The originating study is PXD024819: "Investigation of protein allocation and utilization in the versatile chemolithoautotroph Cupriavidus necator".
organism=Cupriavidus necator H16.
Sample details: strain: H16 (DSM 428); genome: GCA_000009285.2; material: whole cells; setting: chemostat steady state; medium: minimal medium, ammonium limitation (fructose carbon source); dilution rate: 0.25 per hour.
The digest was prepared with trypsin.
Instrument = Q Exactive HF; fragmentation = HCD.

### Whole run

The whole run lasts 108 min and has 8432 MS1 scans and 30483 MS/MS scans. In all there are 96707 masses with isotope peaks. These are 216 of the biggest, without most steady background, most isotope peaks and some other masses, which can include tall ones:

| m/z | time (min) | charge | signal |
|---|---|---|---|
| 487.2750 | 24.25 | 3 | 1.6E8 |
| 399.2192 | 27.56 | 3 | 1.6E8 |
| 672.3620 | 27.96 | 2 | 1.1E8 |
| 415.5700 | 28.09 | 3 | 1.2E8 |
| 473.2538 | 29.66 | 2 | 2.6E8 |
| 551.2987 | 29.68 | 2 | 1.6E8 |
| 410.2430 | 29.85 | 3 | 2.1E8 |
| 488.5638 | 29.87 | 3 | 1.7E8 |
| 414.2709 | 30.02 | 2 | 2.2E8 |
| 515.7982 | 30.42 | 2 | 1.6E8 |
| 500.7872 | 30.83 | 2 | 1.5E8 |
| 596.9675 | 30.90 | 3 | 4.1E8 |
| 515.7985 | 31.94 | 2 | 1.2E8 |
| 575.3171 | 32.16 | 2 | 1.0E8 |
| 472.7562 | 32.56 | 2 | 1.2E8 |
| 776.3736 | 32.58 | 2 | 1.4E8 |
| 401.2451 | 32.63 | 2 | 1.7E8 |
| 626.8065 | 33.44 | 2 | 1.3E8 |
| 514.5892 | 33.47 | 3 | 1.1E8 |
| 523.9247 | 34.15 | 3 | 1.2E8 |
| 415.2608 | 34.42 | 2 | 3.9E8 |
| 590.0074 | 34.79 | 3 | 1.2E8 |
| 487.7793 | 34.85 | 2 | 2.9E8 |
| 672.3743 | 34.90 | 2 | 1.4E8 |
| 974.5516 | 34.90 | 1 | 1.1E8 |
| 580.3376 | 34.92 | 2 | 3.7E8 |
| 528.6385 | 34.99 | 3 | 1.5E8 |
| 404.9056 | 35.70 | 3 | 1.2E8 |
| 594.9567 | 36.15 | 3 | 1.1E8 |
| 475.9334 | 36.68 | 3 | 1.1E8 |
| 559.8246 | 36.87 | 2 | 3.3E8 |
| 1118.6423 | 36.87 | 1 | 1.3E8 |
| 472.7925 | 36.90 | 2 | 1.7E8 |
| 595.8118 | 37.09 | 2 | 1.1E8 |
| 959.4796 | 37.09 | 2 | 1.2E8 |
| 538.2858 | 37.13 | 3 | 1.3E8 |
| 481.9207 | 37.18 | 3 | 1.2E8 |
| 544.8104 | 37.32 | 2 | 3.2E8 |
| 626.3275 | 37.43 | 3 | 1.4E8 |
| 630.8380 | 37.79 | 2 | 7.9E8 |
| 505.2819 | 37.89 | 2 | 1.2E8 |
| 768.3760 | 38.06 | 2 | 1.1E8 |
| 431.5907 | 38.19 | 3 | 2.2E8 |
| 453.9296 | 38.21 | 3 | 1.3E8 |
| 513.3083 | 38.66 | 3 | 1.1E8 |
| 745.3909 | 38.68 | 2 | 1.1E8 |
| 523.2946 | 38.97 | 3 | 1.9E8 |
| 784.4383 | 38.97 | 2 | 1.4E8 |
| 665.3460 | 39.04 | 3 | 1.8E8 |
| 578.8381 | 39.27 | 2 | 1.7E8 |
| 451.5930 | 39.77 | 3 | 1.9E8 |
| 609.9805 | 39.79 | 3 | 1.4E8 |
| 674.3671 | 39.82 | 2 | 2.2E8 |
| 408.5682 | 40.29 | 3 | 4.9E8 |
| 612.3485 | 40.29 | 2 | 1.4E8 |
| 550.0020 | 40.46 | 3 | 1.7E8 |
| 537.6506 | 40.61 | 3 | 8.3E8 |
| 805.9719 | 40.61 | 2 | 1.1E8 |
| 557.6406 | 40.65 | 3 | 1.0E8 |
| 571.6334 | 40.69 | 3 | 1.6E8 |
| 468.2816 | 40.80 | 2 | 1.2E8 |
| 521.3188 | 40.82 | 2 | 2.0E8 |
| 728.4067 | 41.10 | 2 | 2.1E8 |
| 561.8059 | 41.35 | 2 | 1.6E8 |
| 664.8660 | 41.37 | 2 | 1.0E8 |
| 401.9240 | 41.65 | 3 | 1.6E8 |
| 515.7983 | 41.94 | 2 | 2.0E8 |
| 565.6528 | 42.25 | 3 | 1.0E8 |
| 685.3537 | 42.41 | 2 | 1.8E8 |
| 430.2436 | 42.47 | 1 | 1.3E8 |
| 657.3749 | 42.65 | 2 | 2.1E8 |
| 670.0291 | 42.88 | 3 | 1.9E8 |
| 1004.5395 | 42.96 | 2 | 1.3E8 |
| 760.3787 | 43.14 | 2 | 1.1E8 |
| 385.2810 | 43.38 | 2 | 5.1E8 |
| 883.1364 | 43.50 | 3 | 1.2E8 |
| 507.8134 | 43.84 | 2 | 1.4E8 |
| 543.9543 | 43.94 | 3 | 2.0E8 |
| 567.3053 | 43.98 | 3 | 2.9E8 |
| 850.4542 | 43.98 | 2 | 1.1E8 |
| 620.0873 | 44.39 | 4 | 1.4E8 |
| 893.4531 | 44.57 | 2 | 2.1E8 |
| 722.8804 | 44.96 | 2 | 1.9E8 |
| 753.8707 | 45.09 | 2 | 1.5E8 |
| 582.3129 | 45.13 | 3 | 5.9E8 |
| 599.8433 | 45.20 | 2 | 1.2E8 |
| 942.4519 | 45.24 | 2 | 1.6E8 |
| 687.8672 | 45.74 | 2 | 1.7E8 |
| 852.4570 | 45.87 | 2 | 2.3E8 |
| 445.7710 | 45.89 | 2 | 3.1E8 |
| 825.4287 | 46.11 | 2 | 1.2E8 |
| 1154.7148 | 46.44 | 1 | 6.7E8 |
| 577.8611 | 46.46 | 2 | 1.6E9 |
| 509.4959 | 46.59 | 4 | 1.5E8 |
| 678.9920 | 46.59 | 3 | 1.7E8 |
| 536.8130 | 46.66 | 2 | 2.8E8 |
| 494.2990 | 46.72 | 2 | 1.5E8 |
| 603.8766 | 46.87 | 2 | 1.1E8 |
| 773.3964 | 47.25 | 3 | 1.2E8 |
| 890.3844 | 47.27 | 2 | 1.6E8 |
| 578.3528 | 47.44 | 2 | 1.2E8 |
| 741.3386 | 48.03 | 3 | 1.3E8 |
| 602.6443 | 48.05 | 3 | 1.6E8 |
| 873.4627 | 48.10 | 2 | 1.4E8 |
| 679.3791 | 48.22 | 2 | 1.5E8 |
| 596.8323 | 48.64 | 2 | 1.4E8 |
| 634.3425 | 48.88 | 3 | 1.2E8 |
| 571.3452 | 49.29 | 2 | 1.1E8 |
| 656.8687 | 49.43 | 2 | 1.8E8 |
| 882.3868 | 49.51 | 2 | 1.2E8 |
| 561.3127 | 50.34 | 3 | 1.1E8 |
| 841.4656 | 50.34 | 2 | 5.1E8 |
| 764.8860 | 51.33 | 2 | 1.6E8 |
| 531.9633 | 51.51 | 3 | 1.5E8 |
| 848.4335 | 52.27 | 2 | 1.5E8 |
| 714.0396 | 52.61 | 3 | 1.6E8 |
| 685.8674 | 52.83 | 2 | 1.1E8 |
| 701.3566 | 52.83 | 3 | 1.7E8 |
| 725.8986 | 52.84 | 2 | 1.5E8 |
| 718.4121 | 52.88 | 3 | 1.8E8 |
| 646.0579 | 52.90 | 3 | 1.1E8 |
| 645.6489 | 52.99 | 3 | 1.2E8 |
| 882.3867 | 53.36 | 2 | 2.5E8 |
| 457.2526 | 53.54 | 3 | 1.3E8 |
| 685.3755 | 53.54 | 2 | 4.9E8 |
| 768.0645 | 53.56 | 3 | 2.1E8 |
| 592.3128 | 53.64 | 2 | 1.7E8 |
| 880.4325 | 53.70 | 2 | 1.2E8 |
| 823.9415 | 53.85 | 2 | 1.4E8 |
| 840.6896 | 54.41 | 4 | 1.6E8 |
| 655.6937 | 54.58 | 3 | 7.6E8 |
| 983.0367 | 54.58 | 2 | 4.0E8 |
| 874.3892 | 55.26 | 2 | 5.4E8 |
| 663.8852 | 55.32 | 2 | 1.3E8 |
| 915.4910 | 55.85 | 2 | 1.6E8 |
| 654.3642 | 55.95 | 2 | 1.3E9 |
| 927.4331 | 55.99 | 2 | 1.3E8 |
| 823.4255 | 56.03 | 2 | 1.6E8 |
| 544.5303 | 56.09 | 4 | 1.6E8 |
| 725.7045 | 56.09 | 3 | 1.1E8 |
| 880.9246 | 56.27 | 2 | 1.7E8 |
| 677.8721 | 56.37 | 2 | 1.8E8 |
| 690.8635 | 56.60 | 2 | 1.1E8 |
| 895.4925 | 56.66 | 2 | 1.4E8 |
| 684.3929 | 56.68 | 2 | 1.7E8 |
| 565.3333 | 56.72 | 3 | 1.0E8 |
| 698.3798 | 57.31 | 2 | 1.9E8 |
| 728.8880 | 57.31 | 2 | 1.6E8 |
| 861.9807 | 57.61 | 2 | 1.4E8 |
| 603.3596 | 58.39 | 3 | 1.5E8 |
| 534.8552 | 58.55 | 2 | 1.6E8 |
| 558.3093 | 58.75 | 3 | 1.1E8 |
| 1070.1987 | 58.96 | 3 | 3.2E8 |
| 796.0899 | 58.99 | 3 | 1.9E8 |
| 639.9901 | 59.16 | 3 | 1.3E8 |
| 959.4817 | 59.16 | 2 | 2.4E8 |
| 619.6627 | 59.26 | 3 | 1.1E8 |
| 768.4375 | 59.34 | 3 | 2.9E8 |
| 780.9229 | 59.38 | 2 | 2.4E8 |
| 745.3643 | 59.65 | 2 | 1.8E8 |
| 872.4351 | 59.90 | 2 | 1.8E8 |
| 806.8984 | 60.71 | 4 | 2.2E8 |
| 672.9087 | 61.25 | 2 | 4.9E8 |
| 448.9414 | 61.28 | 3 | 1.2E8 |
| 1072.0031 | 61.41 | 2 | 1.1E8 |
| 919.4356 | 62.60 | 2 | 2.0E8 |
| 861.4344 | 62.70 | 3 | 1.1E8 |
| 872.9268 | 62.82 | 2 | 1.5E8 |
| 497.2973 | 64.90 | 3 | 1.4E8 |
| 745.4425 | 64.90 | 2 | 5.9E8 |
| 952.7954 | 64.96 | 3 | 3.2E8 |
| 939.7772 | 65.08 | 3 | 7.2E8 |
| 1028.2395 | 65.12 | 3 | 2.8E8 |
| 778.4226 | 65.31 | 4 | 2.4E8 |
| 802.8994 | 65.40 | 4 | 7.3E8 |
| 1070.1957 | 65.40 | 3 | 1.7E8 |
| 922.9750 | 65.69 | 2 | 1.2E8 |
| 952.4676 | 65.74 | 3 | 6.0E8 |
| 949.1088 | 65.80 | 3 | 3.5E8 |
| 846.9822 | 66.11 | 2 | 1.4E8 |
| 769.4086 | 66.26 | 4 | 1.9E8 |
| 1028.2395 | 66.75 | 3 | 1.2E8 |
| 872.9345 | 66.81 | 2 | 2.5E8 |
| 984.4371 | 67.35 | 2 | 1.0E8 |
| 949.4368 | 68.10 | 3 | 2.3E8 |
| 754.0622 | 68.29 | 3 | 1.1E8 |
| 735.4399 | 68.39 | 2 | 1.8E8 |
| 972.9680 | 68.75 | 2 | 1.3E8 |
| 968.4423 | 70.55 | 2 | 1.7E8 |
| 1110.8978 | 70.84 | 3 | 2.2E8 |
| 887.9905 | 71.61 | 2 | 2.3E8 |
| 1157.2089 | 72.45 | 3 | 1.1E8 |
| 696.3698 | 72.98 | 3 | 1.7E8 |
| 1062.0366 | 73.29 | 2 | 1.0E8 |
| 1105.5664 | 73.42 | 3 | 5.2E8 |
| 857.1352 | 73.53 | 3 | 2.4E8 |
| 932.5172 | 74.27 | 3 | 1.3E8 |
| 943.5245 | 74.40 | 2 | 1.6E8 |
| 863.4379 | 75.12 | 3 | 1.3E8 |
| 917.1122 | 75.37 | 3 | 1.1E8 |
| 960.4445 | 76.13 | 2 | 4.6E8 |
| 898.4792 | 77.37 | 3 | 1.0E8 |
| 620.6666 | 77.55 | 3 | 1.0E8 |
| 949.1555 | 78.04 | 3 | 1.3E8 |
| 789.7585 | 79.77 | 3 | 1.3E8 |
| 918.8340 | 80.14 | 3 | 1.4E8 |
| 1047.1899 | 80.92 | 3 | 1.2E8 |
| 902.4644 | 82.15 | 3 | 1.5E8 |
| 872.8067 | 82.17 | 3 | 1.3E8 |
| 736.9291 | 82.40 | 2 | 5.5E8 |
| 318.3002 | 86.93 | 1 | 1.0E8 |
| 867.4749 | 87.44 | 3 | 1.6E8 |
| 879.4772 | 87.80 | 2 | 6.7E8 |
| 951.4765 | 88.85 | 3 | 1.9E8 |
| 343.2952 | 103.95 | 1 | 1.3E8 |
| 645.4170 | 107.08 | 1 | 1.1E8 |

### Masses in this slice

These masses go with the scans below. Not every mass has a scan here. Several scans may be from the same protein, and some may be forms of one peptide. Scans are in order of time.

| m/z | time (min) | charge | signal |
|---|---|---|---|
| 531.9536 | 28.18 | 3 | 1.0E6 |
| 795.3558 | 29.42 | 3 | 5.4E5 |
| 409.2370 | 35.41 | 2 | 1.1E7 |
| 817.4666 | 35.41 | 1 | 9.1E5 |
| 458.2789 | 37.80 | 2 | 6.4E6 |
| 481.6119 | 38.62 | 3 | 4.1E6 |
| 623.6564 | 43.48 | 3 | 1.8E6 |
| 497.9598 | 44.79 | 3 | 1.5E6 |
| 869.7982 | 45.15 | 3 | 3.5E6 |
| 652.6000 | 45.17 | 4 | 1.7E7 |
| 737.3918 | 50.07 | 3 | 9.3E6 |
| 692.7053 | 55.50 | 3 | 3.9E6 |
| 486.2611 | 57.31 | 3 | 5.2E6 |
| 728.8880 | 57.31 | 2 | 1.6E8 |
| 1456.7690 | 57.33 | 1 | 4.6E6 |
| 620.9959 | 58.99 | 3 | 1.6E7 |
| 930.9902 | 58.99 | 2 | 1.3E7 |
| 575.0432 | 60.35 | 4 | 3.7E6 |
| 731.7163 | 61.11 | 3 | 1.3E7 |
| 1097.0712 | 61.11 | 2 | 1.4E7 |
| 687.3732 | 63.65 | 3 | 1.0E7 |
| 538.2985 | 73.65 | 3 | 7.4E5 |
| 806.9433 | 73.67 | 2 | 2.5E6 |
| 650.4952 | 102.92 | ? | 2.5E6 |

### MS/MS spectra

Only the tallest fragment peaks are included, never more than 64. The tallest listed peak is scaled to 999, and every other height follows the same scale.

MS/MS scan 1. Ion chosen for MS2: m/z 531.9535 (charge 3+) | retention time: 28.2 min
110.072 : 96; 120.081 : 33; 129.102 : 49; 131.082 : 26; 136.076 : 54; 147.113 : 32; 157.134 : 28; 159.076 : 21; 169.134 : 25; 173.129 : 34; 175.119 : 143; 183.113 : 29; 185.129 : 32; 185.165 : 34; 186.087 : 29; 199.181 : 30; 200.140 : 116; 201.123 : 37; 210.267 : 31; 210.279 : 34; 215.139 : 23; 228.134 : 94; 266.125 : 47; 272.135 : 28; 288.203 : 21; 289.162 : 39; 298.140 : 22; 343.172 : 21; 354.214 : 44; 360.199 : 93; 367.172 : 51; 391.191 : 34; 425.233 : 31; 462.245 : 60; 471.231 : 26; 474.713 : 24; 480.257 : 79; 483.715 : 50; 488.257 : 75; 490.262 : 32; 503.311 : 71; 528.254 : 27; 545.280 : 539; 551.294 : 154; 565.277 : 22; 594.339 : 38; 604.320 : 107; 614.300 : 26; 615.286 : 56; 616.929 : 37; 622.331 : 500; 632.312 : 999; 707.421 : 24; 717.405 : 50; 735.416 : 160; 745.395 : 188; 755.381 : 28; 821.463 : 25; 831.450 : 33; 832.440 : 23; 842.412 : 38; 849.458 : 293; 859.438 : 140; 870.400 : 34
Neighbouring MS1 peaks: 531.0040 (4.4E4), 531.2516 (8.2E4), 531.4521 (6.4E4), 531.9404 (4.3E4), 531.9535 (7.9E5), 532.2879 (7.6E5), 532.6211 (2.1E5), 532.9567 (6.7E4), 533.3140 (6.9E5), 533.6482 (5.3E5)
ID: AGHTIAAINISGQANR - 0.99
Source protein: IclR family transcriptional regulator (H16_B0167, Q0K4V6)
Labelled peaks: imm H = 110.072, int. IA-CO = 157.134, int. IS-CO = 173.129, y1 = 175.119, int. IS-H2O = 183.113, int. IA = 185.129, int. GQ = 186.087, int. IN-CO = 200.140, int. IS = 201.123, int. TI = 215.139, int. IN = 228.134, b3 = 266.125, y2-NH3 = 272.135, y2 = 289.162, y3-NH3 = 343.172, y3 = 360.199, b4 = 367.172, b9 2+ = 425.233, b5-H2O = 462.245, y4-NH3 = 471.231, b5 = 480.257, y4 = 488.257, y5-NH3 = 528.254, y5 = 545.280, b6 = 551.294, a7 = 594.339, b7-H2O = 604.320, y6-H2O = 614.300, y6-NH3 = 615.286, b7 = 622.331, y6 = 632.312, a8 = 707.421, b8-H2O = 717.405, b8 = 735.416, y7 = 745.395, a9 = 821.463, b9-H2O = 831.450, b9-NH3 = 832.440, y8-NH3 = 842.412, b9 = 849.458, y8 = 859.438

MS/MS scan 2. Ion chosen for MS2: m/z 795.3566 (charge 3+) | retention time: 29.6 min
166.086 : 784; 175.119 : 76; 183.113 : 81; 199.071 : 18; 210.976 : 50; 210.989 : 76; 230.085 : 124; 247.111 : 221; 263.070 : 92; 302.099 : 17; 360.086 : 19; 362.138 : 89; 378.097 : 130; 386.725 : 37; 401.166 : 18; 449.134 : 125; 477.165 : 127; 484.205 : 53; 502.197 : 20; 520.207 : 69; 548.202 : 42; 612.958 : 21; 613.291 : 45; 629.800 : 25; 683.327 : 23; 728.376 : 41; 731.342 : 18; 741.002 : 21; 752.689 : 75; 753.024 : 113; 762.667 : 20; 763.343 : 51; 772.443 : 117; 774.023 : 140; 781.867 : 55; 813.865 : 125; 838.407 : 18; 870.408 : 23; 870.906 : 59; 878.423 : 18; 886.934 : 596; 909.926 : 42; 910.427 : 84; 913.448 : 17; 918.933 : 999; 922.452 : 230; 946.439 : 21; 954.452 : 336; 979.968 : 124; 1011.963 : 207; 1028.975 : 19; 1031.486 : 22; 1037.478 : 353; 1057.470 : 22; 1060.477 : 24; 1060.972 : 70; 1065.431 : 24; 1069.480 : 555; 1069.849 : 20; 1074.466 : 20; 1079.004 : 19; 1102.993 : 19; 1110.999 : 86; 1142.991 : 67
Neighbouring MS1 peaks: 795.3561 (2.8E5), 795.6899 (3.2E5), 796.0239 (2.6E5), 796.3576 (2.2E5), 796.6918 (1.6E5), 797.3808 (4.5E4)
ID: VM[+15.9949]DDAPLTC[+57.0215]TM[+15.9949]ETDVNEVRR - 0.99
Source protein: CBS domain-containing protein (H16_A1314, Q0KC17)
Labelled peaks: y1 = 175.119, b2-CH4SO = 183.113, b2 = 247.111, int. M[+15.9949]D = 263.070, int. DDA = 302.099, b3 = 362.138, int. M[+15.9949]DD = 378.097, y6 2+ = 386.725, int. M[+15.9949]DDA = 449.134, b4 = 477.165, b5-CH4SO = 484.205, a5 = 520.207, b5 = 548.202, y11 2+ = 683.327, y12-CH4SO 2+ = 731.342, y12 2+ = 763.343, y6 = 772.443, parent-CH4SO 3+ = 774.023, y13-CH4SO 2+ = 781.867, y13 2+ = 813.865, y14-CH4SO 2+ = 838.407, y14 2+ = 870.408, y15-CH4SO 2+ = 886.934, y15-H2O 2+ = 909.926, y15-NH3 2+ = 910.427, y15 2+ = 918.933, y16-CH4SO 2+ = 922.452, y16 2+ = 954.452, y17-CH4SO 2+ = 979.968, y17 2+ = 1011.963, y18-CH4SO 2+ = 1037.478, y18-H2O 2+ = 1060.477, y18-NH3 2+ = 1060.972, y18 2+ = 1069.480, y19-CH4SO 2+ = 1110.999, y19 2+ = 1142.991

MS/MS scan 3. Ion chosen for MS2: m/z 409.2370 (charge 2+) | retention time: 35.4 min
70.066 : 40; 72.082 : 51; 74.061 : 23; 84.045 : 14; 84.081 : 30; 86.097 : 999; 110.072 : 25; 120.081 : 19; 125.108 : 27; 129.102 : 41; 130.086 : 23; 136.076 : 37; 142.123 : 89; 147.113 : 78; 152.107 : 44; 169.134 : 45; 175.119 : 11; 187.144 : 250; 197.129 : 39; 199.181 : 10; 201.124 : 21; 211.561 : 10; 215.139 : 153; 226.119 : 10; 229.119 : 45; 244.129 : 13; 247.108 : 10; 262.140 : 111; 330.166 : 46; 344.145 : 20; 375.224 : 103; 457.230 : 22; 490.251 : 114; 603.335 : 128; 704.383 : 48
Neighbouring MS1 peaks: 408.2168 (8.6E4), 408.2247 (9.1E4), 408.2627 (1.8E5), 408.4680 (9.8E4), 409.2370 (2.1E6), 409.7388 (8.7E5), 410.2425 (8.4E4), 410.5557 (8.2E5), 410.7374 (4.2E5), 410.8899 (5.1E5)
ID: LTIDLDK - 0.99
Source protein: 3-isopropylmalate dehydratase small subunit (leuD, Q0K8G9)
Labelled peaks: imm T = 74.061, imm K-NH3 = 84.081, imm L/I = 86.097, y1-H2O = 129.102, y1-NH3 = 130.086, y1 = 147.113, a2 = 187.144, b2-H2O = 197.129, int. ID-CO = 201.124, b2 = 215.139, int. ID = 229.119, y2-H2O = 244.129, y2 = 262.140, int. TID = 330.166, int. DLD = 344.145, y3 = 375.224, int. IDLD = 457.230, y4 = 490.251, y5 = 603.335, y6 = 704.383

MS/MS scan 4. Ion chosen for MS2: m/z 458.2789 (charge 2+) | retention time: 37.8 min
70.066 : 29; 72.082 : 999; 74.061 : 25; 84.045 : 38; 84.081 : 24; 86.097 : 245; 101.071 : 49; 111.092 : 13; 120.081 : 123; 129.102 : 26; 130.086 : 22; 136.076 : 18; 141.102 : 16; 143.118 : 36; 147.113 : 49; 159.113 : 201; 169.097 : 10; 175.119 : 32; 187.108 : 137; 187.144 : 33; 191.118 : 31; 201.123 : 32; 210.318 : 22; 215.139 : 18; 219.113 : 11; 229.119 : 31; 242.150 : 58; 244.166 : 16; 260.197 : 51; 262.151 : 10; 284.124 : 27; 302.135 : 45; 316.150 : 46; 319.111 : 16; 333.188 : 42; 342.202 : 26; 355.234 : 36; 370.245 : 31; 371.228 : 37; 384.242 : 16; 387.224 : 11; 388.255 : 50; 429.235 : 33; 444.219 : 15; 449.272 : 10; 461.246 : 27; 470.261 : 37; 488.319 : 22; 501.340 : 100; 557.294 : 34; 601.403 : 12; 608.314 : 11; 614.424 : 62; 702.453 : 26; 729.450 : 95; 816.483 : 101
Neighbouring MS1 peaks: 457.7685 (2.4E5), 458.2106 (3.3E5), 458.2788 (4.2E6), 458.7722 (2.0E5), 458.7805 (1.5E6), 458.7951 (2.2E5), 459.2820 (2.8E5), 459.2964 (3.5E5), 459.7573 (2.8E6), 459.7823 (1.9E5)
ID: VSDILQIK - 0.99
Source protein: CBS domain-containing protein (H16_A1314, Q0KC17)
Labelled peaks: imm V = 72.082, imm Q-NH3 = 84.045, imm K-NH3 = 84.081, imm L/I = 86.097, imm Q = 101.071, y1-H2O = 129.102, y1-NH3 = 130.086, y1 = 147.113, a2 = 159.113, b2-H2O = 169.097, b2 = 187.108, int. DI-CO = 201.123, int. DI = 229.119, int. LQ = 242.150, y2 = 260.197, b3-H2O = 284.124, b3 = 302.135, int. SDI = 316.150, int. DIL = 342.202, int. ILQ = 355.234, y3-H2O = 370.245, y3-NH3 = 371.228, y3 = 388.255, int. SDIL = 429.235, parent-H2O 2+ = 449.272, int. DILQ = 470.261, y4 = 501.340, y5 = 614.424, y6 = 729.450, y7 = 816.483

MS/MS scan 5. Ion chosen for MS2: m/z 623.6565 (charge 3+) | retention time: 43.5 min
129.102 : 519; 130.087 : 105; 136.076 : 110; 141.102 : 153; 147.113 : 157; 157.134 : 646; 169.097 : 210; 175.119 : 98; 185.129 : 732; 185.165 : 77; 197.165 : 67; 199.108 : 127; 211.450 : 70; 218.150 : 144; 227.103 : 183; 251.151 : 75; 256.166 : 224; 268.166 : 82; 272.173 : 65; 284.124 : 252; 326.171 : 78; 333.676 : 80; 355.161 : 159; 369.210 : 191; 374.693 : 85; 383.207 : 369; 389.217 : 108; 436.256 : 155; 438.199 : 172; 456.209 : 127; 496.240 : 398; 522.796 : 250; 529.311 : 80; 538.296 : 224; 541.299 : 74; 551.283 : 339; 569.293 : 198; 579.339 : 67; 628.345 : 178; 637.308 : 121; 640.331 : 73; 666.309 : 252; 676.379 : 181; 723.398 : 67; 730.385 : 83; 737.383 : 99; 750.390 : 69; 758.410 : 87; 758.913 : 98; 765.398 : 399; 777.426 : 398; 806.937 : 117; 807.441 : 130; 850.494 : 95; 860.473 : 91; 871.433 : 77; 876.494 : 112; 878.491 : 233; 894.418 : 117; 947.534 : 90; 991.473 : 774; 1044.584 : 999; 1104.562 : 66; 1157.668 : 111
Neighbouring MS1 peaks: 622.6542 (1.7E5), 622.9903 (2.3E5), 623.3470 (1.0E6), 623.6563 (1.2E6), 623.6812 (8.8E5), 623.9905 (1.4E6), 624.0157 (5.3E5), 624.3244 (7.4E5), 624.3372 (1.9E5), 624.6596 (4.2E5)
ID: no confident match

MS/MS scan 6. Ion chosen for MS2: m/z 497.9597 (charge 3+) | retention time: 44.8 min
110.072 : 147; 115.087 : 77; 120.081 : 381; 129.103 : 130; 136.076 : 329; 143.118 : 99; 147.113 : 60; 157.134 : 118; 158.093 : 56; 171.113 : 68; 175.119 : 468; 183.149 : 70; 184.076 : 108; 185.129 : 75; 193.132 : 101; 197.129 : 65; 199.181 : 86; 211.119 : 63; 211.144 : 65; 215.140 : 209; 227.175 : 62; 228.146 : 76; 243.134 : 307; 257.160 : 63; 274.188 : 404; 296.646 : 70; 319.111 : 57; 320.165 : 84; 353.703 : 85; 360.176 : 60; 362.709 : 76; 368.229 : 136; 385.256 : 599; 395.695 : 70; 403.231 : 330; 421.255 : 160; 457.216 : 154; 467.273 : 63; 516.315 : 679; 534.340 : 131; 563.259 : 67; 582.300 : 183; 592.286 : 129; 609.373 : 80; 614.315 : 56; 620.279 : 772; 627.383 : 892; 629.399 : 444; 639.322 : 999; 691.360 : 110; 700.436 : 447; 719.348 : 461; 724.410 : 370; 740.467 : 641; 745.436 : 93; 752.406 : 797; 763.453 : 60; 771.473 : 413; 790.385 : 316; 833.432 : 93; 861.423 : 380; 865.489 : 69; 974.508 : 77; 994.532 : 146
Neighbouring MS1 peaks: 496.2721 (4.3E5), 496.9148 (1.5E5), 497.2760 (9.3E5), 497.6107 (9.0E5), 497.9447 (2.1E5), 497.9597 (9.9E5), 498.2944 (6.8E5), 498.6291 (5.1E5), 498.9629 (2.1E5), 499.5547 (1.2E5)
ID: ARPAADGILELPLR - 0.99
Source protein: Glutathione S-transferase (H16_A2663, Q0K8C8)
Labelled peaks: y1-NH3 = 158.093, y1 = 175.119, y3 2+ = 193.132, b2-NH3 = 211.119, b2 = 228.146, b7 2+ = 320.165, y3-NH3 = 368.229, y3 = 385.256, b5 = 467.273, b6 = 582.300, y5-H2O = 609.373, y5 = 627.383, b7 = 639.322, a8 = 724.410, y6 = 740.467, b8 = 752.406, b9 = 865.489, b10 = 994.532
Likely interfering peptide: NRDAYVAALLEVR (3+, m/z 497.28): y2 = 274.188, y3 = 403.231, b4 = 457.216, y4 = 516.315, b5 = 620.279, y5 = 629.399, y6 = 700.436, b6 = 719.348, y7 = 771.473, b7 = 790.385, b8 = 861.423, b9 = 974.508

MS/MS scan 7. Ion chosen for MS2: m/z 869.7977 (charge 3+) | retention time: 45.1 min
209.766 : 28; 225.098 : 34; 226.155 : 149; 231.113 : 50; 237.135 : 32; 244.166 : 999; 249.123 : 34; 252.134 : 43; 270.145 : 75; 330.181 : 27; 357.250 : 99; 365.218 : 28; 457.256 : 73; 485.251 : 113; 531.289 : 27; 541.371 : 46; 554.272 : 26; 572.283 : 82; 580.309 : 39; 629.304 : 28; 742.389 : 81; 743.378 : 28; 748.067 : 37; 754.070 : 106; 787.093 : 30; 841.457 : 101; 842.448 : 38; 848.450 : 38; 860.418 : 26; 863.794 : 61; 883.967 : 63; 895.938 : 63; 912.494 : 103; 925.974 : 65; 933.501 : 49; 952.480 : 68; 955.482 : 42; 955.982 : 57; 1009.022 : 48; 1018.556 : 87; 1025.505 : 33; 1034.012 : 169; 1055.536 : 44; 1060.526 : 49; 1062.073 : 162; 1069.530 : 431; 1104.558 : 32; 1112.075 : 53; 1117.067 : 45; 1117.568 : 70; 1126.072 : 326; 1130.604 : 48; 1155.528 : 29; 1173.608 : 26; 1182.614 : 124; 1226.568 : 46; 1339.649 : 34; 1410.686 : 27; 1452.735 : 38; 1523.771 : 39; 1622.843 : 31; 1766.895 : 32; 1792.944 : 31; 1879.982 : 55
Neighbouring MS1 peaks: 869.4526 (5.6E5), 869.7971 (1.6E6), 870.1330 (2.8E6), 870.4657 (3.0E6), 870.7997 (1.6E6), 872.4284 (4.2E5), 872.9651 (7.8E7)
ID: FTVHSGLVAPLDRENVDTDAIIPK - 0.99
Source protein: 3-isopropylmalate dehydratase small subunit (leuD, Q0K8G9)
Labelled peaks: int. HS = 225.098, y2-H2O = 226.155, b2-H2O = 231.113, int. VH = 237.135, y2 = 244.166, b2 = 249.123, b3-H2O = 330.181, y3 = 357.250, a4 = 457.256, b4 = 485.251, y5 = 541.371, b5-H2O = 554.272, b5 = 572.283, b6 = 629.304, b7 = 742.389, y13 2+ = 743.378, y21 3+ = 754.070, y22 3+ = 787.093, b8 = 841.457, y15 2+ = 848.450, parent-H2O 3+ = 863.794, y16 2+ = 883.967, b9 = 912.494, b17 2+ = 925.974, y17 2+ = 933.501, y19 2+ = 1018.556, b19-NH3 2+ = 1025.505, b19 2+ = 1034.012, b20-H2O 2+ = 1060.526, y20 2+ = 1062.073, b20 2+ = 1069.530, b21-H2O 2+ = 1117.067, b21-NH3 2+ = 1117.568, b21 2+ = 1126.072, y21 2+ = 1130.604, b22-H2O 2+ = 1173.608, b22 2+ = 1182.614

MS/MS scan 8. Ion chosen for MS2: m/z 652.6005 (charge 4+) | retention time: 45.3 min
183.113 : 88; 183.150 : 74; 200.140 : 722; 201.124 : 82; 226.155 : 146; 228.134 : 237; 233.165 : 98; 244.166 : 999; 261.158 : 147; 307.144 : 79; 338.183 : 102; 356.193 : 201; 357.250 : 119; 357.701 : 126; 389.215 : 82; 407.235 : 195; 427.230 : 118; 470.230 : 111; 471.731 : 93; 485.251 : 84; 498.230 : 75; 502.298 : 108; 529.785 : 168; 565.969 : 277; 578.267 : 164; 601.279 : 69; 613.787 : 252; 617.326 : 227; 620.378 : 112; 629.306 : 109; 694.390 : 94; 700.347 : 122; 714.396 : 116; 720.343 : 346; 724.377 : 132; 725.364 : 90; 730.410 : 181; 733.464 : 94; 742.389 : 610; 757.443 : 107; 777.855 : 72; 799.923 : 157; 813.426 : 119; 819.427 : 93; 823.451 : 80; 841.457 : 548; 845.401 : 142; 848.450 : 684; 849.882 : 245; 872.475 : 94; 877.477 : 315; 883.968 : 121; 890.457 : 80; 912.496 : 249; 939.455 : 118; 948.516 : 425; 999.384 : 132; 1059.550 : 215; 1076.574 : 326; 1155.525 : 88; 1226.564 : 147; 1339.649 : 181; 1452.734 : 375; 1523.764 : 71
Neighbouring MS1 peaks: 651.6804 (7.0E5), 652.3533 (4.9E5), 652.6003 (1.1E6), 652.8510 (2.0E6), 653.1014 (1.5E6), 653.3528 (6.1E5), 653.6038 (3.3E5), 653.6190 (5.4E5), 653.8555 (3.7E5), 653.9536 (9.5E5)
The same neutral mass as scan 7, in a different charge state and at about the same time. Recurring here: that scan's b6, b7, b8, b9, y2, y3, y15 2+ and y16 2+.
ID: FTVHSGLVAPLDRENVDTDAIIPK - 0.90
Source protein: 3-isopropylmalate dehydratase small subunit (leuD, Q0K8G9)
Labelled peaks: y2-H2O = 226.155, y2 = 244.166, int. TVH = 338.183, y3 = 357.250, b4 = 485.251, y15 3+ = 565.969, b6 = 629.306, a7 = 714.396, b7-H2O = 724.377, b7 = 742.389, y7 = 757.443, y14 2+ = 799.923, b8-H2O = 823.451, b8 = 841.457, y15 2+ = 848.450, y8 = 872.475, y16 2+ = 883.968, b9 = 912.496
Likely interfering peptide: NIQAFIDIQNK (2+, m/z 652.35): b2 = 228.134, y2 = 261.158, b3 = 356.193, y3 = 389.215, b4 = 427.230, y4 = 502.298, y5 = 617.326, y6 = 730.410, y7 = 877.477, y8 = 948.516, y9 = 1076.574

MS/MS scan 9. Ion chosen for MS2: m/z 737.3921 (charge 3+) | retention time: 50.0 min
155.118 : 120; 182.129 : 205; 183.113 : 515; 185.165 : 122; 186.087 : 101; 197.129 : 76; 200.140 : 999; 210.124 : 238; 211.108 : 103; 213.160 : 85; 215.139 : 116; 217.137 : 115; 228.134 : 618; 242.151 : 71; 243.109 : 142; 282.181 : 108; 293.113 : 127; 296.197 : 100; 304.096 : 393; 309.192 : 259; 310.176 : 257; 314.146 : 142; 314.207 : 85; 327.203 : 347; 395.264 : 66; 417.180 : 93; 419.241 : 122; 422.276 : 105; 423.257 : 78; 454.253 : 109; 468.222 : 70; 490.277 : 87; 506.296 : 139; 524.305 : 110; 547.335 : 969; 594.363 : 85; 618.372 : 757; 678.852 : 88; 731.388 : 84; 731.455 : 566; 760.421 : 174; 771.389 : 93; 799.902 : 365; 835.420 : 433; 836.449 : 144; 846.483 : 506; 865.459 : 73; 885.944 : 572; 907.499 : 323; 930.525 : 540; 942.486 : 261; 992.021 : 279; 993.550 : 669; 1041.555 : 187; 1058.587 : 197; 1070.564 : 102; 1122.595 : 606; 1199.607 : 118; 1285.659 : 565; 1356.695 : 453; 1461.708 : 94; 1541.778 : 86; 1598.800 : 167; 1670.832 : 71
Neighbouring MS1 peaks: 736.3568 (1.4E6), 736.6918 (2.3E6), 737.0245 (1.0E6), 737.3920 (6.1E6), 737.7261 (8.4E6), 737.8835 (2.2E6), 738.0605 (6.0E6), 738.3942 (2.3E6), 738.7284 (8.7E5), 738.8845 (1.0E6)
ID: QVVLTAGGQAYEFDIAPFRK - 0.99
Source protein: 3-isopropylmalate dehydratase small subunit (leuD, Q0K8G9)
Labelled peaks: int. VL-CO = 185.165, int. GQ = 186.087, int. LT-H2O = 197.129, a2 = 200.140, b2-H2O = 210.124, b2-NH3 = 211.108, int. VL = 213.160, int. LT = 215.139, b2 = 228.134, int. GGQ = 243.109, int. IAP = 282.181, int. YE = 293.113, int. VLT-H2O = 296.197, b3-H2O = 309.192, b3-NH3 = 310.176, int. AGGQ = 314.146, int. VLT = 314.207, b3 = 327.203, b4-H2O = 422.276, b4-NH3 = 423.257, b5-NH3 = 524.305, y4 = 547.335, b6-H2O = 594.363, y5 = 618.372, y11 2+ = 678.852, parent-H2O 3+ = 731.388, y6 = 731.455, y13 2+ = 771.389, y14 2+ = 799.902, y15 2+ = 835.420, y7 = 846.483, y16 2+ = 885.944, b10-H2O = 907.499, y17 2+ = 942.486, y18 2+ = 992.021, y8 = 993.550, y19 2+ = 1041.555, b11-H2O = 1070.564, y9 = 1122.595, b12-H2O = 1199.607, y10 = 1285.659, y11 = 1356.695, b14-H2O = 1461.708, y13 = 1541.778, y14 = 1598.800
Likely interfering peptide: DGMLQGINIDATVK (2+, m/z 737.88): b3 = 304.096, b4 = 417.180, y7 = 760.421, y9 = 930.525, y10 = 1058.587

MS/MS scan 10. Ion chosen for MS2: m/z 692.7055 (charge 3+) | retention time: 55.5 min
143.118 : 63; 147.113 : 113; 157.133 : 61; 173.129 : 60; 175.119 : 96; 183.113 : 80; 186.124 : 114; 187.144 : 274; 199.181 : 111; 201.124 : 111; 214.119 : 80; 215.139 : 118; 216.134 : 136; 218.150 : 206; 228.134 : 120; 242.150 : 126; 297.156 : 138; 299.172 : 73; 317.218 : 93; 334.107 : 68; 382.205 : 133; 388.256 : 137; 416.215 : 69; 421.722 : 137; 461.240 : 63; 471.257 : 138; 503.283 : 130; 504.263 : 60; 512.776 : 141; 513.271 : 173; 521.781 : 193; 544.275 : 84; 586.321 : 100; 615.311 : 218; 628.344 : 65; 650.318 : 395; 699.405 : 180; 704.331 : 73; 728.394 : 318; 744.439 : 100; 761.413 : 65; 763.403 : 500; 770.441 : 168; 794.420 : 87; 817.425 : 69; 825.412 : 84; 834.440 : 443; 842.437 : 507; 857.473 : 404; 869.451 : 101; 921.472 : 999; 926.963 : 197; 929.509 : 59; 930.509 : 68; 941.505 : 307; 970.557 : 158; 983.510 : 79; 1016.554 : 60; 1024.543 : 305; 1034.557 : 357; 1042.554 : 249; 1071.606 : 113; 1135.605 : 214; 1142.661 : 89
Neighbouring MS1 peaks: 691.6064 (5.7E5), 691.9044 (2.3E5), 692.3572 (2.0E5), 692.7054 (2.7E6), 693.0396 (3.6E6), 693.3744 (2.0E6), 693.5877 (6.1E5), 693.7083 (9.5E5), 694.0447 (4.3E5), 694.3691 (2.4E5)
ID: SKAEQALNVTLSAIM[+15.9949]DAVAK - 0.99
Source protein: DNA-binding protein HU family (hupB2, Q0K5I0)
Labelled peaks: y1 = 147.113, int. NV-CO = 186.124, int. TL-CO = 187.144, y2-NH3 = 201.124, int. NV = 214.119, int. TL = 215.139, b2 = 216.134, y2 = 218.150, int. LN = 228.134, int. AVA = 242.150, int. ALN = 299.172, y3 = 317.218, int. M[+15.9949]DA = 334.107, y7 2+ = 382.205, y4 = 388.256, b4 = 416.215, b8 2+ = 421.722, y9 2+ = 461.240, b9 2+ = 471.257, y5 = 503.283, b10-H2O 2+ = 512.776, b10-NH3 2+ = 513.271, b10 2+ = 521.781, b5 = 544.275, y6-CH4SO = 586.321, b6 = 615.311, y6 = 650.318, y7-CH4SO = 699.405, b7 = 728.394, y7 = 763.403, y8-CH4SO = 770.441, b8-NH3 = 825.412, y8 = 834.440, b8 = 842.437, y9-CH4SO = 857.473, y9 = 921.472, b9 = 941.505, y10-CH4SO = 970.557, y10-H2O = 1016.554, b10-H2O = 1024.543, y10 = 1034.557, b10 = 1042.554, y11-CH4SO = 1071.606, y11 = 1135.605

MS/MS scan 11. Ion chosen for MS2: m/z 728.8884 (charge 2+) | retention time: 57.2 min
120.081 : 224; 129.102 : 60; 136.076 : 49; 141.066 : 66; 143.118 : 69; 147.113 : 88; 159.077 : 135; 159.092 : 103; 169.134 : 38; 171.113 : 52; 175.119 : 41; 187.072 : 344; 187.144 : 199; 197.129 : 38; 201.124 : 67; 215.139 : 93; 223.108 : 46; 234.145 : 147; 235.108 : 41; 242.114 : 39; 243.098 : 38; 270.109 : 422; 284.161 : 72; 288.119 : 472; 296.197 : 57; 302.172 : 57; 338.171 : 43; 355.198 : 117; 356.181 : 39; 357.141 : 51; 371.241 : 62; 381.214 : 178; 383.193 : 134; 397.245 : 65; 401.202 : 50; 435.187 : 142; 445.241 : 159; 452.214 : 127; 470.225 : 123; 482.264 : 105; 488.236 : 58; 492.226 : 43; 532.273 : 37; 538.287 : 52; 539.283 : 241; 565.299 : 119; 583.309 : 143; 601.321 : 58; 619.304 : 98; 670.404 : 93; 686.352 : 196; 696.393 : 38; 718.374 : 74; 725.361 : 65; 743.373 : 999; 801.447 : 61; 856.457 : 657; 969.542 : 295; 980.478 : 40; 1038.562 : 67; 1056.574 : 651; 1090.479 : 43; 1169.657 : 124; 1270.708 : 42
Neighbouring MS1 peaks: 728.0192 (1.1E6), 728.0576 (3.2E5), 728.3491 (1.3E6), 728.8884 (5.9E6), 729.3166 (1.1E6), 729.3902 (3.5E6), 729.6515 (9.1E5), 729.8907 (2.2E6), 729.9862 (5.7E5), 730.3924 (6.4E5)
ID: GETLSLIGFGTFSK - 0.99
Source protein: DNA-binding protein HU family (hupB2, Q0K5I0)
Labelled peaks: imm F = 120.081, y1-H2O = 129.102, int. IG-CO = 143.118, y1 = 147.113, a2 = 159.077, int. IG = 171.113, b2 = 187.072, int. TL-CO = 187.144, int. TL-H2O = 197.129, int. LS = 201.124, int. TL = 215.139, y2 = 234.145, int. FS = 235.108, b3-H2O = 270.109, int. TLS-H2O = 284.161, b3 = 288.119, int. TLS = 302.172, y3 = 381.214, b4-H2O = 383.193, b4 = 401.202, b5-H2O = 470.225, y4 = 482.264, b5 = 488.236, y5 = 539.283, b6-H2O = 583.309, b6 = 601.321, y6 = 686.352, b7-H2O = 696.393, y7-H2O = 725.361, y7 = 743.373, y8 = 856.457, y9 = 969.542, y10-H2O = 1038.562, y10 = 1056.574, y11 = 1169.657, y12 = 1270.708
Likely interfering peptide: WFDEHGVFALNFVSSPGSGK (3+, m/z 727.69): y5 = 445.241, y6 = 532.273, y7 = 619.304, y8 = 718.374

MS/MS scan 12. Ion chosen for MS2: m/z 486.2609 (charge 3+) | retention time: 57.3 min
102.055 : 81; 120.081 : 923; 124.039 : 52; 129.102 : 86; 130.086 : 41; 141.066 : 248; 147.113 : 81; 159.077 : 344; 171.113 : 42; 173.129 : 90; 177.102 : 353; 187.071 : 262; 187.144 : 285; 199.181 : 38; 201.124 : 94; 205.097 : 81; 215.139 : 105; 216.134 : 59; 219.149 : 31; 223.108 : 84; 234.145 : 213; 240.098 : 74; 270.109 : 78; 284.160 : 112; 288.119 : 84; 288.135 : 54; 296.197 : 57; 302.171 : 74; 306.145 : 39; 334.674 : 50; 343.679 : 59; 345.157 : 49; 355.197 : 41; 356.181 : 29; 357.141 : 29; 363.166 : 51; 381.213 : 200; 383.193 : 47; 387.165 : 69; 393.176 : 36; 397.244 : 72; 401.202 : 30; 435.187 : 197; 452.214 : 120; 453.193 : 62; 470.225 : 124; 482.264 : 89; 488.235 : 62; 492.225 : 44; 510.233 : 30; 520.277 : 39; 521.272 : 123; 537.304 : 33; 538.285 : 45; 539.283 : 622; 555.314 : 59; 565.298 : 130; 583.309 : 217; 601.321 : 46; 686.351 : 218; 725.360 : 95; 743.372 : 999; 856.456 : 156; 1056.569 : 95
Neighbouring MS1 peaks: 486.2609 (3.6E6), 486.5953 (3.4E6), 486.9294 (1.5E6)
The same neutral mass as scan 11, at another charge and at about the same time. The peaks in common include scan 11's y2, y3, y4, y5, y6, y7, y8 and y10.
ID: GETLSLIGFGTFSK - 0.99
Source protein: DNA-binding protein HU family (hupB2, Q0K5I0)
Labelled peaks: imm E = 102.055, imm F = 120.081, y1-H2O = 129.102, y1-NH3 = 130.086, y1 = 147.113, a2 = 159.077, int. IG = 171.113, int. LS-CO = 173.129, int. GF-CO = 177.102, b2 = 187.071, int. TL-CO = 187.144, int. LS = 201.124, int. GF = 205.097, int. TL = 215.139, y2-H2O = 216.134, y2 = 234.145, b3-H2O = 270.109, int. TLS-H2O = 284.160, b3 = 288.119, int. FGT-H2O = 288.135, int. TLS = 302.171, int. FGT = 306.145, y6-H2O 2+ = 334.674, y6 2+ = 343.679, int. GFGT = 363.166, y3 = 381.213, b4-H2O = 383.193, int. GTFS = 393.176, b4 = 401.202, b5-H2O = 470.225, y4 = 482.264, b5 = 488.235, y10-NH3 2+ = 520.277, y5-H2O = 521.272, y5 = 539.283, b6-H2O = 583.309, b6 = 601.321, y6 = 686.351, y7-H2O = 725.360, y7 = 743.372, y8 = 856.456, y10 = 1056.569

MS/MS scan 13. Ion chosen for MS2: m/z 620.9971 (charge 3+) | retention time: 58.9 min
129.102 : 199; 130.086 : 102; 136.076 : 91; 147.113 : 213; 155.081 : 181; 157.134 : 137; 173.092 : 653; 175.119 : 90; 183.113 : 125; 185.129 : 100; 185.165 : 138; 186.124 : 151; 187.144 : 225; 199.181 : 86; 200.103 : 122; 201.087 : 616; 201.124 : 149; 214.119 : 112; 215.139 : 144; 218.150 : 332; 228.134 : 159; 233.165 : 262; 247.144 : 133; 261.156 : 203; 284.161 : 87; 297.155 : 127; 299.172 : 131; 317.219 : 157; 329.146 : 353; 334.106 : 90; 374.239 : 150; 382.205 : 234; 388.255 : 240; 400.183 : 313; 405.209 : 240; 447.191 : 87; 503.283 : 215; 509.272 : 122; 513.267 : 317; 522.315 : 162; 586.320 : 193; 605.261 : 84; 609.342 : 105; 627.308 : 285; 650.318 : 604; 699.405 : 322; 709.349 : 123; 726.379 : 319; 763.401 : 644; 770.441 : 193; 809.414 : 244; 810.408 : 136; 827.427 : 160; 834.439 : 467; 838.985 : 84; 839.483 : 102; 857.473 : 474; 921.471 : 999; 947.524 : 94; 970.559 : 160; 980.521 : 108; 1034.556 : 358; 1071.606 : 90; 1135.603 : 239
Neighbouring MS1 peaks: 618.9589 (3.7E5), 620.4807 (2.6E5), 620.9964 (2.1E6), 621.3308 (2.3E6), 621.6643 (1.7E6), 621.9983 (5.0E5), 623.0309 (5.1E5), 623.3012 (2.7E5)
Compared with scan 10, the neutral mass is about 215.13 Da lighter. Recurring here: scan 10's y5, y6, y7, y7 2+, y8, y9, y10 and y11. Shifted by that mass: that scan's b4 to 201.087 (b2 here), b5 to 329.146 (b3 here), b6 to 400.183 (b4 here), b7 to 513.267 (b5 here), b8 to 627.308 (b6 here).
ID: AEQALNVTLSAIM[+15.9949]DAVAK - 0.99
Source protein: DNA-binding protein HU family (hupB2, Q0K5I0)
Labelled peaks: y1-H2O = 129.102, y1-NH3 = 130.086, y1 = 147.113, int. AL-CO = 157.134, a2 = 173.092, int. AL = 185.129, int. NV-CO = 186.124, int. TL-CO = 187.144, int. QA = 200.103, b2 = 201.087, y2-NH3 = 201.124, int. NV = 214.119, int. TL = 215.139, y2 = 218.150, int. LN = 228.134, int. ALN = 299.172, y3 = 317.219, b3 = 329.146, int. M[+15.9949]DA = 334.106, y7 2+ = 382.205, y4 = 388.255, b4 = 400.183, int. AIM[+15.9949]D = 447.191, y5 = 503.283, y10-NH3 2+ = 509.272, b5 = 513.267, y6-CH4SO = 586.320, b6 = 627.308, y6 = 650.318, y7-CH4SO = 699.405, b7-NH3 = 709.349, b7 = 726.379, y7 = 763.401, y8-CH4SO = 770.441, b8-H2O = 809.414, b8 = 827.427, y8 = 834.439, y9-CH4SO = 857.473, y9 = 921.471, y10-CH4SO = 970.559, y10 = 1034.556, y11-CH4SO = 1071.606, y11 = 1135.603

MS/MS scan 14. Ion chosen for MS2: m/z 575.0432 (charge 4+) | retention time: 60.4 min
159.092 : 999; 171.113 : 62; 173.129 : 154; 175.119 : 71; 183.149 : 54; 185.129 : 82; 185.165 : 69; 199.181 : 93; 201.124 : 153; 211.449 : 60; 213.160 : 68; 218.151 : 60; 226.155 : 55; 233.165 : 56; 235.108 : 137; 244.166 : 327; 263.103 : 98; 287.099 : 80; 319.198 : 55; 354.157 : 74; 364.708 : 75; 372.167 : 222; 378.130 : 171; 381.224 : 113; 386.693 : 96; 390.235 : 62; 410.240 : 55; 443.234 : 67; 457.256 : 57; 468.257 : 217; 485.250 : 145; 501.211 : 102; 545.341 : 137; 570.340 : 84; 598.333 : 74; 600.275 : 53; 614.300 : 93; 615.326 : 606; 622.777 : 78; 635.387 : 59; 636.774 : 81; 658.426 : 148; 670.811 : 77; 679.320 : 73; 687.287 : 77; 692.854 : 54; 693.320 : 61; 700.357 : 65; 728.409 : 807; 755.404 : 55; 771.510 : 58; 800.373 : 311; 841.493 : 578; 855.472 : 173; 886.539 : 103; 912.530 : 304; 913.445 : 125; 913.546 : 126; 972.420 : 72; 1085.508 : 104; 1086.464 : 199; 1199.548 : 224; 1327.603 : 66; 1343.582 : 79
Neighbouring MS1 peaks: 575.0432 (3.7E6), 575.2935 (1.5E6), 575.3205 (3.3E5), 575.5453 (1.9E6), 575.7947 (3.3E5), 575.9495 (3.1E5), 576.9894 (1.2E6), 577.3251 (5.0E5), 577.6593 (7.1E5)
ID: ISFHEWIGDNWAILFSHPK - 0.99
Source protein: Peroxiredoxin (H16_B2239, Q0JZ03)
Labelled peaks: imm W = 159.092, int. IG = 171.113, a2 = 173.129, int. AI = 185.129, b2 = 201.124, y2-H2O = 226.155, int. SF = 235.108, y2 = 244.166, int. GDN = 287.099, int. SFH-H2O = 354.157, y6 2+ = 364.708, int. SFH = 372.167, y3 = 381.224, y11 3+ = 443.234, a4 = 457.256, y4 = 468.257, b4 = 485.250, int. SFHE = 501.211, b10 2+ = 600.275, b5 = 614.300, y5 = 615.326, y12 2+ = 692.854, b11 2+ = 693.320, y6 = 728.409, b6 = 800.373, y7 = 841.493, y8 = 912.530, b9 = 1085.508, b10 = 1199.548

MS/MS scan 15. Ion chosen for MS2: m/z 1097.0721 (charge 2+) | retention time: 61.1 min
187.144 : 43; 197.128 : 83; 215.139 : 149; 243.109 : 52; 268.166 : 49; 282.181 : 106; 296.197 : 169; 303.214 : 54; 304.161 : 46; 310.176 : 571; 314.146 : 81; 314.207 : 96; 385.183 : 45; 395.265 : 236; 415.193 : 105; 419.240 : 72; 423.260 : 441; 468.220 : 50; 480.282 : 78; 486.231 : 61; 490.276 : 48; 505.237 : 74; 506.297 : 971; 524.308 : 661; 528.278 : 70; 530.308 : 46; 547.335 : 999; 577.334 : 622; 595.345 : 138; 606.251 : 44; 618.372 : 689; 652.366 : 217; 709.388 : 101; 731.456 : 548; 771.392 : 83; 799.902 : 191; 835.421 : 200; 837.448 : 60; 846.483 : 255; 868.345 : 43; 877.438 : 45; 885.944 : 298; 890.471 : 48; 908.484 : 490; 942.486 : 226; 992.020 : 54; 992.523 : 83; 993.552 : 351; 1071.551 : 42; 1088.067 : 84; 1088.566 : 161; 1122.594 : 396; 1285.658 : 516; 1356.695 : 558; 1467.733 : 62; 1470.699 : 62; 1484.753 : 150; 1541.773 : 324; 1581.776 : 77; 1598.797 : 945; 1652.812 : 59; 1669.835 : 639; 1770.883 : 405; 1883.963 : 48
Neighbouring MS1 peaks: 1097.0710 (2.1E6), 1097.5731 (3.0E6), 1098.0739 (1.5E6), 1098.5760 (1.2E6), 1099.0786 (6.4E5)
Against scan 9, this peptide measures about 17.02 Da lighter. Shared peaks include scan 9's y13, y13 2+, y14, y14 2+, y15 2+, y16 2+, y17 2+ and y18 2+. Moved by the same mass: scan 9's b3 to 310.176.
ID: [-17.0265]-QVVLTAGGQAYEFDIAPFRK - 0.99
Source protein: 3-isopropylmalate dehydratase small subunit (leuD, Q0K8G9)
Labelled peaks: int. LT-CO = 187.144, int. LT-H2O = 197.128, int. LT = 215.139, int. GGQ = 243.109, a3 = 282.181, int. VLT-H2O = 296.197, y2 = 303.214, b3 = 310.176, int. AGGQ = 314.146, int. VLT = 314.207, a4 = 395.265, b4 = 423.260, b5-H2O = 506.297, b5 = 524.308, y4-NH3 = 530.308, y4 = 547.335, b6-H2O = 577.334, b6 = 595.345, y5 = 618.372, b7 = 652.366, b8 = 709.388, y6 = 731.456, y13 2+ = 771.392, y14 2+ = 799.902, y15 2+ = 835.421, b9 = 837.448, y7 = 846.483, y16-NH3 2+ = 877.438, y16 2+ = 885.944, b10-H2O = 890.471, b10 = 908.484, y17 2+ = 942.486, y18 2+ = 992.020, y18 2+ isotope = 992.523, y8 = 993.552, b11 = 1071.551, parent-H2O 2+ = 1088.067, parent-NH3 2+ = 1088.566, y9 = 1122.594, y10 = 1285.658, y11 = 1356.695, y12-NH3 = 1467.733, y12 = 1484.753, y13 = 1541.773, y14-NH3 = 1581.776, y14 = 1598.797, y15-NH3 = 1652.812, y15 = 1669.835, y16 = 1770.883, y17 = 1883.963

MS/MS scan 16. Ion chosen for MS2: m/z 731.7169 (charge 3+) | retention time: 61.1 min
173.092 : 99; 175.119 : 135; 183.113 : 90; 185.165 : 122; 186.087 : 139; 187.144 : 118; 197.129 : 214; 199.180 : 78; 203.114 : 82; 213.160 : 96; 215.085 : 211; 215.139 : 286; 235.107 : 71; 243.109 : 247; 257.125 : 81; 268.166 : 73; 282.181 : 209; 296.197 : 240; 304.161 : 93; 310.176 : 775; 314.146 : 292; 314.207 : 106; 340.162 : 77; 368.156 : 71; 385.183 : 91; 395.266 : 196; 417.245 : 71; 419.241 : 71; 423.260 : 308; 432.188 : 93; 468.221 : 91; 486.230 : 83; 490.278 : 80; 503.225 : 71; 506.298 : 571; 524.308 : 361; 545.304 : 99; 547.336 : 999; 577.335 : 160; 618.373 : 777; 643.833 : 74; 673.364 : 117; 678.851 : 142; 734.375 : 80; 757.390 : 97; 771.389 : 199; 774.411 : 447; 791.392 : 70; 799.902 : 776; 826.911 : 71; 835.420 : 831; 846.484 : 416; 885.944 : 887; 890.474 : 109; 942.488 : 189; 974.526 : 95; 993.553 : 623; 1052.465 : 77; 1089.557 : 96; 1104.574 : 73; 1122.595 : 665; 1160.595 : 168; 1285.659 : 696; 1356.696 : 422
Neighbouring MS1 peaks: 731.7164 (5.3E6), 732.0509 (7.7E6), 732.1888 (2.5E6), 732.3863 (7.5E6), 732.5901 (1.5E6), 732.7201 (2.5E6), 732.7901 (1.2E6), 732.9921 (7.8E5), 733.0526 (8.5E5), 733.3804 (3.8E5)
Same neutral mass as scan 15, in a different charge state and at about the same time. Recurring here: scan 15's y9, y10, y11, y13 2+, y14 2+, y15 2+, y16 2+ and y17 2+.
ID: [-17.0265]-QVVLTAGGQAYEFDIAPFRK - 0.99
Source protein: 3-isopropylmalate dehydratase small subunit (leuD, Q0K8G9)
Labelled peaks: int. TA = 173.092, a2 = 183.113, int. VL-CO = 185.165, int. GQ = 186.087, int. LT-CO = 187.144, int. LT-H2O = 197.129, int. VL = 213.160, int. LT = 215.139, int. AY = 235.107, int. GGQ = 243.109, int. GQA = 257.125, a3 = 282.181, int. VLT-H2O = 296.197, b3 = 310.176, int. AGGQ = 314.146, int. VLT = 314.207, a4 = 395.266, b4 = 423.260, b5-H2O = 506.298, b5 = 524.308, y4 = 547.336, b6-H2O = 577.335, y5 = 618.373, y11 2+ = 678.851, y13 2+ = 771.389, y14-NH3 2+ = 791.392, y14 2+ = 799.902, y15-NH3 2+ = 826.911, y15 2+ = 835.420, y7 = 846.484, y16 2+ = 885.944, b10-H2O = 890.474, y17 2+ = 942.488, y8 = 993.553, y9-H2O = 1104.574, y9 = 1122.595, y10 = 1285.659, y11 = 1356.696

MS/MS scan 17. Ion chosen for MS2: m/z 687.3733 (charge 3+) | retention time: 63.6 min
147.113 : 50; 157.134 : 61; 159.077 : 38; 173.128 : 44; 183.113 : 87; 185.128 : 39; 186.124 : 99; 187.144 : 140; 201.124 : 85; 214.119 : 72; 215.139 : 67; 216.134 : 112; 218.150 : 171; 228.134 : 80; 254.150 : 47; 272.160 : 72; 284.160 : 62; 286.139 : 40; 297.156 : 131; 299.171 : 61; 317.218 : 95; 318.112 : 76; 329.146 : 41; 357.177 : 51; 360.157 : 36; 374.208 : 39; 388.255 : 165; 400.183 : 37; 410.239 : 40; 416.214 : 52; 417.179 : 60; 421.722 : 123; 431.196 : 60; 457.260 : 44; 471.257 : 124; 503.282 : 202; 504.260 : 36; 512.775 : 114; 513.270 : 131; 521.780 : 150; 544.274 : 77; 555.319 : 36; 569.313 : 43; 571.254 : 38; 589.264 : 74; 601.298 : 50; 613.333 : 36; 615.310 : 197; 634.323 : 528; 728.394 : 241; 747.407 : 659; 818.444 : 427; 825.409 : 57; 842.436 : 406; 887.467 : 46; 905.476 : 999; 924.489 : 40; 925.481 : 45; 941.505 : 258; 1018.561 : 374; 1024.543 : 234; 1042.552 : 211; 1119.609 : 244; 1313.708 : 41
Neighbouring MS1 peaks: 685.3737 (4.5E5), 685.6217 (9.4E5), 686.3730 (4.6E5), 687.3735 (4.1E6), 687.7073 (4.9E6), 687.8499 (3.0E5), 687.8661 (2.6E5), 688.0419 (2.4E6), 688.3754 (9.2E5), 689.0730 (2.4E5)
Relative to scan 10, this peptide measures about 16.00 Da lighter. The peaks in common include scan 10's b9 2+, b10, b10 2+, y1, y2, y3, y4 and y5. Moved by the same mass, divided by the ion's charge: scan 10's y6 to 634.323, y7 to 747.407, y7 2+ to 374.208, y8 to 818.444, y9 to 905.476.
ID: SKAEQALNVTLSAIMDAVAK - 0.99
Source protein: DNA-binding protein HU family (hupB2, Q0K5I0)
Labelled peaks: y1 = 147.113, int. AL-CO = 157.134, int. SA = 159.077, int. AL = 185.128, int. NV-CO = 186.124, int. TL-CO = 187.144, y2-NH3 = 201.124, int. NV = 214.119, int. TL = 215.139, b2 = 216.134, y2 = 218.150, int. LN = 228.134, int. LSA-H2O = 254.150, int. LSA = 272.160, int. DAV = 286.139, int. ALN = 299.171, y3 = 317.218, int. MDA = 318.112, int. AEQ = 329.146, int. DAVA = 357.177, int. IMD = 360.157, y7 2+ = 374.208, y4 = 388.255, int. AEQA = 400.183, b4 = 416.214, int. MDAV = 417.179, b8 2+ = 421.722, int. AIMD = 431.196, b9 2+ = 471.257, y5 = 503.282, b10-H2O 2+ = 512.775, b10-NH3 2+ = 513.270, b10 2+ = 521.780, b5 = 544.274, b11-H2O 2+ = 569.313, b6 = 615.310, y6 = 634.323, b7 = 728.394, y7 = 747.407, y8 = 818.444, b8-NH3 = 825.409, b8 = 842.436, y17 2+ = 887.467, y9 = 905.476, b9 = 941.505, y10 = 1018.561, b10-H2O = 1024.543, b10 = 1042.552, y11 = 1119.609, b13 = 1313.708

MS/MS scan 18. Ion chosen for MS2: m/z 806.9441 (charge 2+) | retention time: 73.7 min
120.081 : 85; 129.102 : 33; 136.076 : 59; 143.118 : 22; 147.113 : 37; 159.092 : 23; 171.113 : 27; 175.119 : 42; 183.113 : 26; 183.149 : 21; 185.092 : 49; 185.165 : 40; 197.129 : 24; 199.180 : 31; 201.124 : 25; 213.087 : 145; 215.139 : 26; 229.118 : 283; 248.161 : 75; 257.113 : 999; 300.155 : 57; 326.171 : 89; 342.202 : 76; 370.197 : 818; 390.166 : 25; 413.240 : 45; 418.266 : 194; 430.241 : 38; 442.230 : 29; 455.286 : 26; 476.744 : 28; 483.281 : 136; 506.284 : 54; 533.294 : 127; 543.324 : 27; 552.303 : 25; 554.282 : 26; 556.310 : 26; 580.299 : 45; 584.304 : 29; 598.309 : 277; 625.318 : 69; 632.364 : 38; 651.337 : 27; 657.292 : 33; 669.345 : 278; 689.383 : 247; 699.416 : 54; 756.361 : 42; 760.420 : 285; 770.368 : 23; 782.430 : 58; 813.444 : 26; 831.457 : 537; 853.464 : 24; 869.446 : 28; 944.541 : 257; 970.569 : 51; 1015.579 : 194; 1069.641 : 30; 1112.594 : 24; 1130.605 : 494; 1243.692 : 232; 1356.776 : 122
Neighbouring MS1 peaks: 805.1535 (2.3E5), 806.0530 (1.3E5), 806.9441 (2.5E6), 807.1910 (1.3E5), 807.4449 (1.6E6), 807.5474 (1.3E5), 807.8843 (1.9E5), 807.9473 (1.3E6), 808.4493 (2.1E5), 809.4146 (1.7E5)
ID: [+26.0157]-TELIDAIAAGVDGLTK - 0.85
Source protein: DNA-binding protein HU family (hupB2, Q0K5I0)
Labelled peaks: y1-H2O = 129.102, int. GL-CO = 143.118, y1 = 147.113, int. GL = 171.113, int. LT-H2O = 197.129, int. LT = 215.139, a2 = 229.118, y2 = 248.161, b2 = 257.113, int. IDA = 300.155, a3 = 342.202, b3 = 370.197, int. LIDA = 413.240, y4 = 418.266, a4 = 455.286, b4 = 483.281, y5 = 533.294, b5-H2O = 580.299, b5 = 598.309, y6 = 632.364, b6-H2O = 651.337, b6 = 669.345, y7 = 689.383, y8 = 760.420, b7 = 782.430, y9-H2O = 813.444, y9 = 831.457, b8 = 853.464, y10 = 944.541, y11 = 1015.579, y12-H2O = 1112.594, y12 = 1130.605, y13 = 1243.692, y14 = 1356.776

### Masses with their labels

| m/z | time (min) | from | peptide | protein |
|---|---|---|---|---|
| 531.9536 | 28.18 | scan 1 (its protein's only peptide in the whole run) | AGHTIAAINISGQANR | IclR family transcriptional regulator (Q0K4V6) (rests on one peptide) |
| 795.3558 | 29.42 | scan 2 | VM[+15.9949]DDAPLTC[+57.0215]TM[+15.9949]ETDVNEVRR | CBS domain-containing protein (Q0KC17) |
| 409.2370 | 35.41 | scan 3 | LTIDLDK | leuD |
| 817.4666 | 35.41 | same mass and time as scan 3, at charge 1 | LTIDLDK | leuD |
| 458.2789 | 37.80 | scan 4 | VSDILQIK | CBS domain-containing protein (Q0KC17) |
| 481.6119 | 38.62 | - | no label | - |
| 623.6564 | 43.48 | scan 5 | no label | - |
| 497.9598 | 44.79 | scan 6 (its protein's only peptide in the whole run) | ARPAADGILELPLR | Glutathione S-transferase (Q0K8C8) (rests on one peptide) |
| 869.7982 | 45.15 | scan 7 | FTVHSGLVAPLDRENVDTDAIIPK | leuD |
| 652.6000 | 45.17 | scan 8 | FTVHSGLVAPLDRENVDTDAIIPK | leuD |
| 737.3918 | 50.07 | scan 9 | QVVLTAGGQAYEFDIAPFRK | leuD |
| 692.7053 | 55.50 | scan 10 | SKAEQALNVTLSAIM[+15.9949]DAVAK | hupB2 |
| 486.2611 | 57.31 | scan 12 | GETLSLIGFGTFSK | hupB2 |
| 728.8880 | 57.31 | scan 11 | GETLSLIGFGTFSK | hupB2 |
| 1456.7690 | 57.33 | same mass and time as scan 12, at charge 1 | GETLSLIGFGTFSK | hupB2 |
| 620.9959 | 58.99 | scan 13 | AEQALNVTLSAIM[+15.9949]DAVAK | hupB2 |
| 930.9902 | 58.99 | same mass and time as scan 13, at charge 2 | AEQALNVTLSAIM[+15.9949]DAVAK | hupB2 |
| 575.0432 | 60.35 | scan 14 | ISFHEWIGDNWAILFSHPK | Peroxiredoxin (Q0JZ03) |
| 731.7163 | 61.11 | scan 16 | [-17.0265]-QVVLTAGGQAYEFDIAPFRK | leuD |
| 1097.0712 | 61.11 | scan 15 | [-17.0265]-QVVLTAGGQAYEFDIAPFRK | leuD |
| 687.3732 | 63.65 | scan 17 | SKAEQALNVTLSAIMDAVAK | hupB2 |
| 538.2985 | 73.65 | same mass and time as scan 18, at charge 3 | [+26.0157]-TELIDAIAAGVDGLTK | hupB2 |
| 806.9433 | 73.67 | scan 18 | [+26.0157]-TELIDAIAAGVDGLTK | hupB2 |
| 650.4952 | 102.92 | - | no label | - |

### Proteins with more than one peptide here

- Scans 2 and 4: 2 peptides of CBS domain-containing protein (H16_A1314, Q0KC17). These scans cover residues 3-10 and 74-93 of its 148 residues.
- Scans 3, 7, 8, 9, 15 and 16: 3 peptides of 3-isopropylmalate dehydratase small subunit (leuD, Q0K8G9). These scans cover residues 4-27 and 150-176 of its 216 residues.
- Scans 10, 11, 12, 13, 17 and 18: 4 peptides of DNA-binding protein HU family (hupB2, Q0K5I0). These scans cover residues 4-53 of its 92 residues.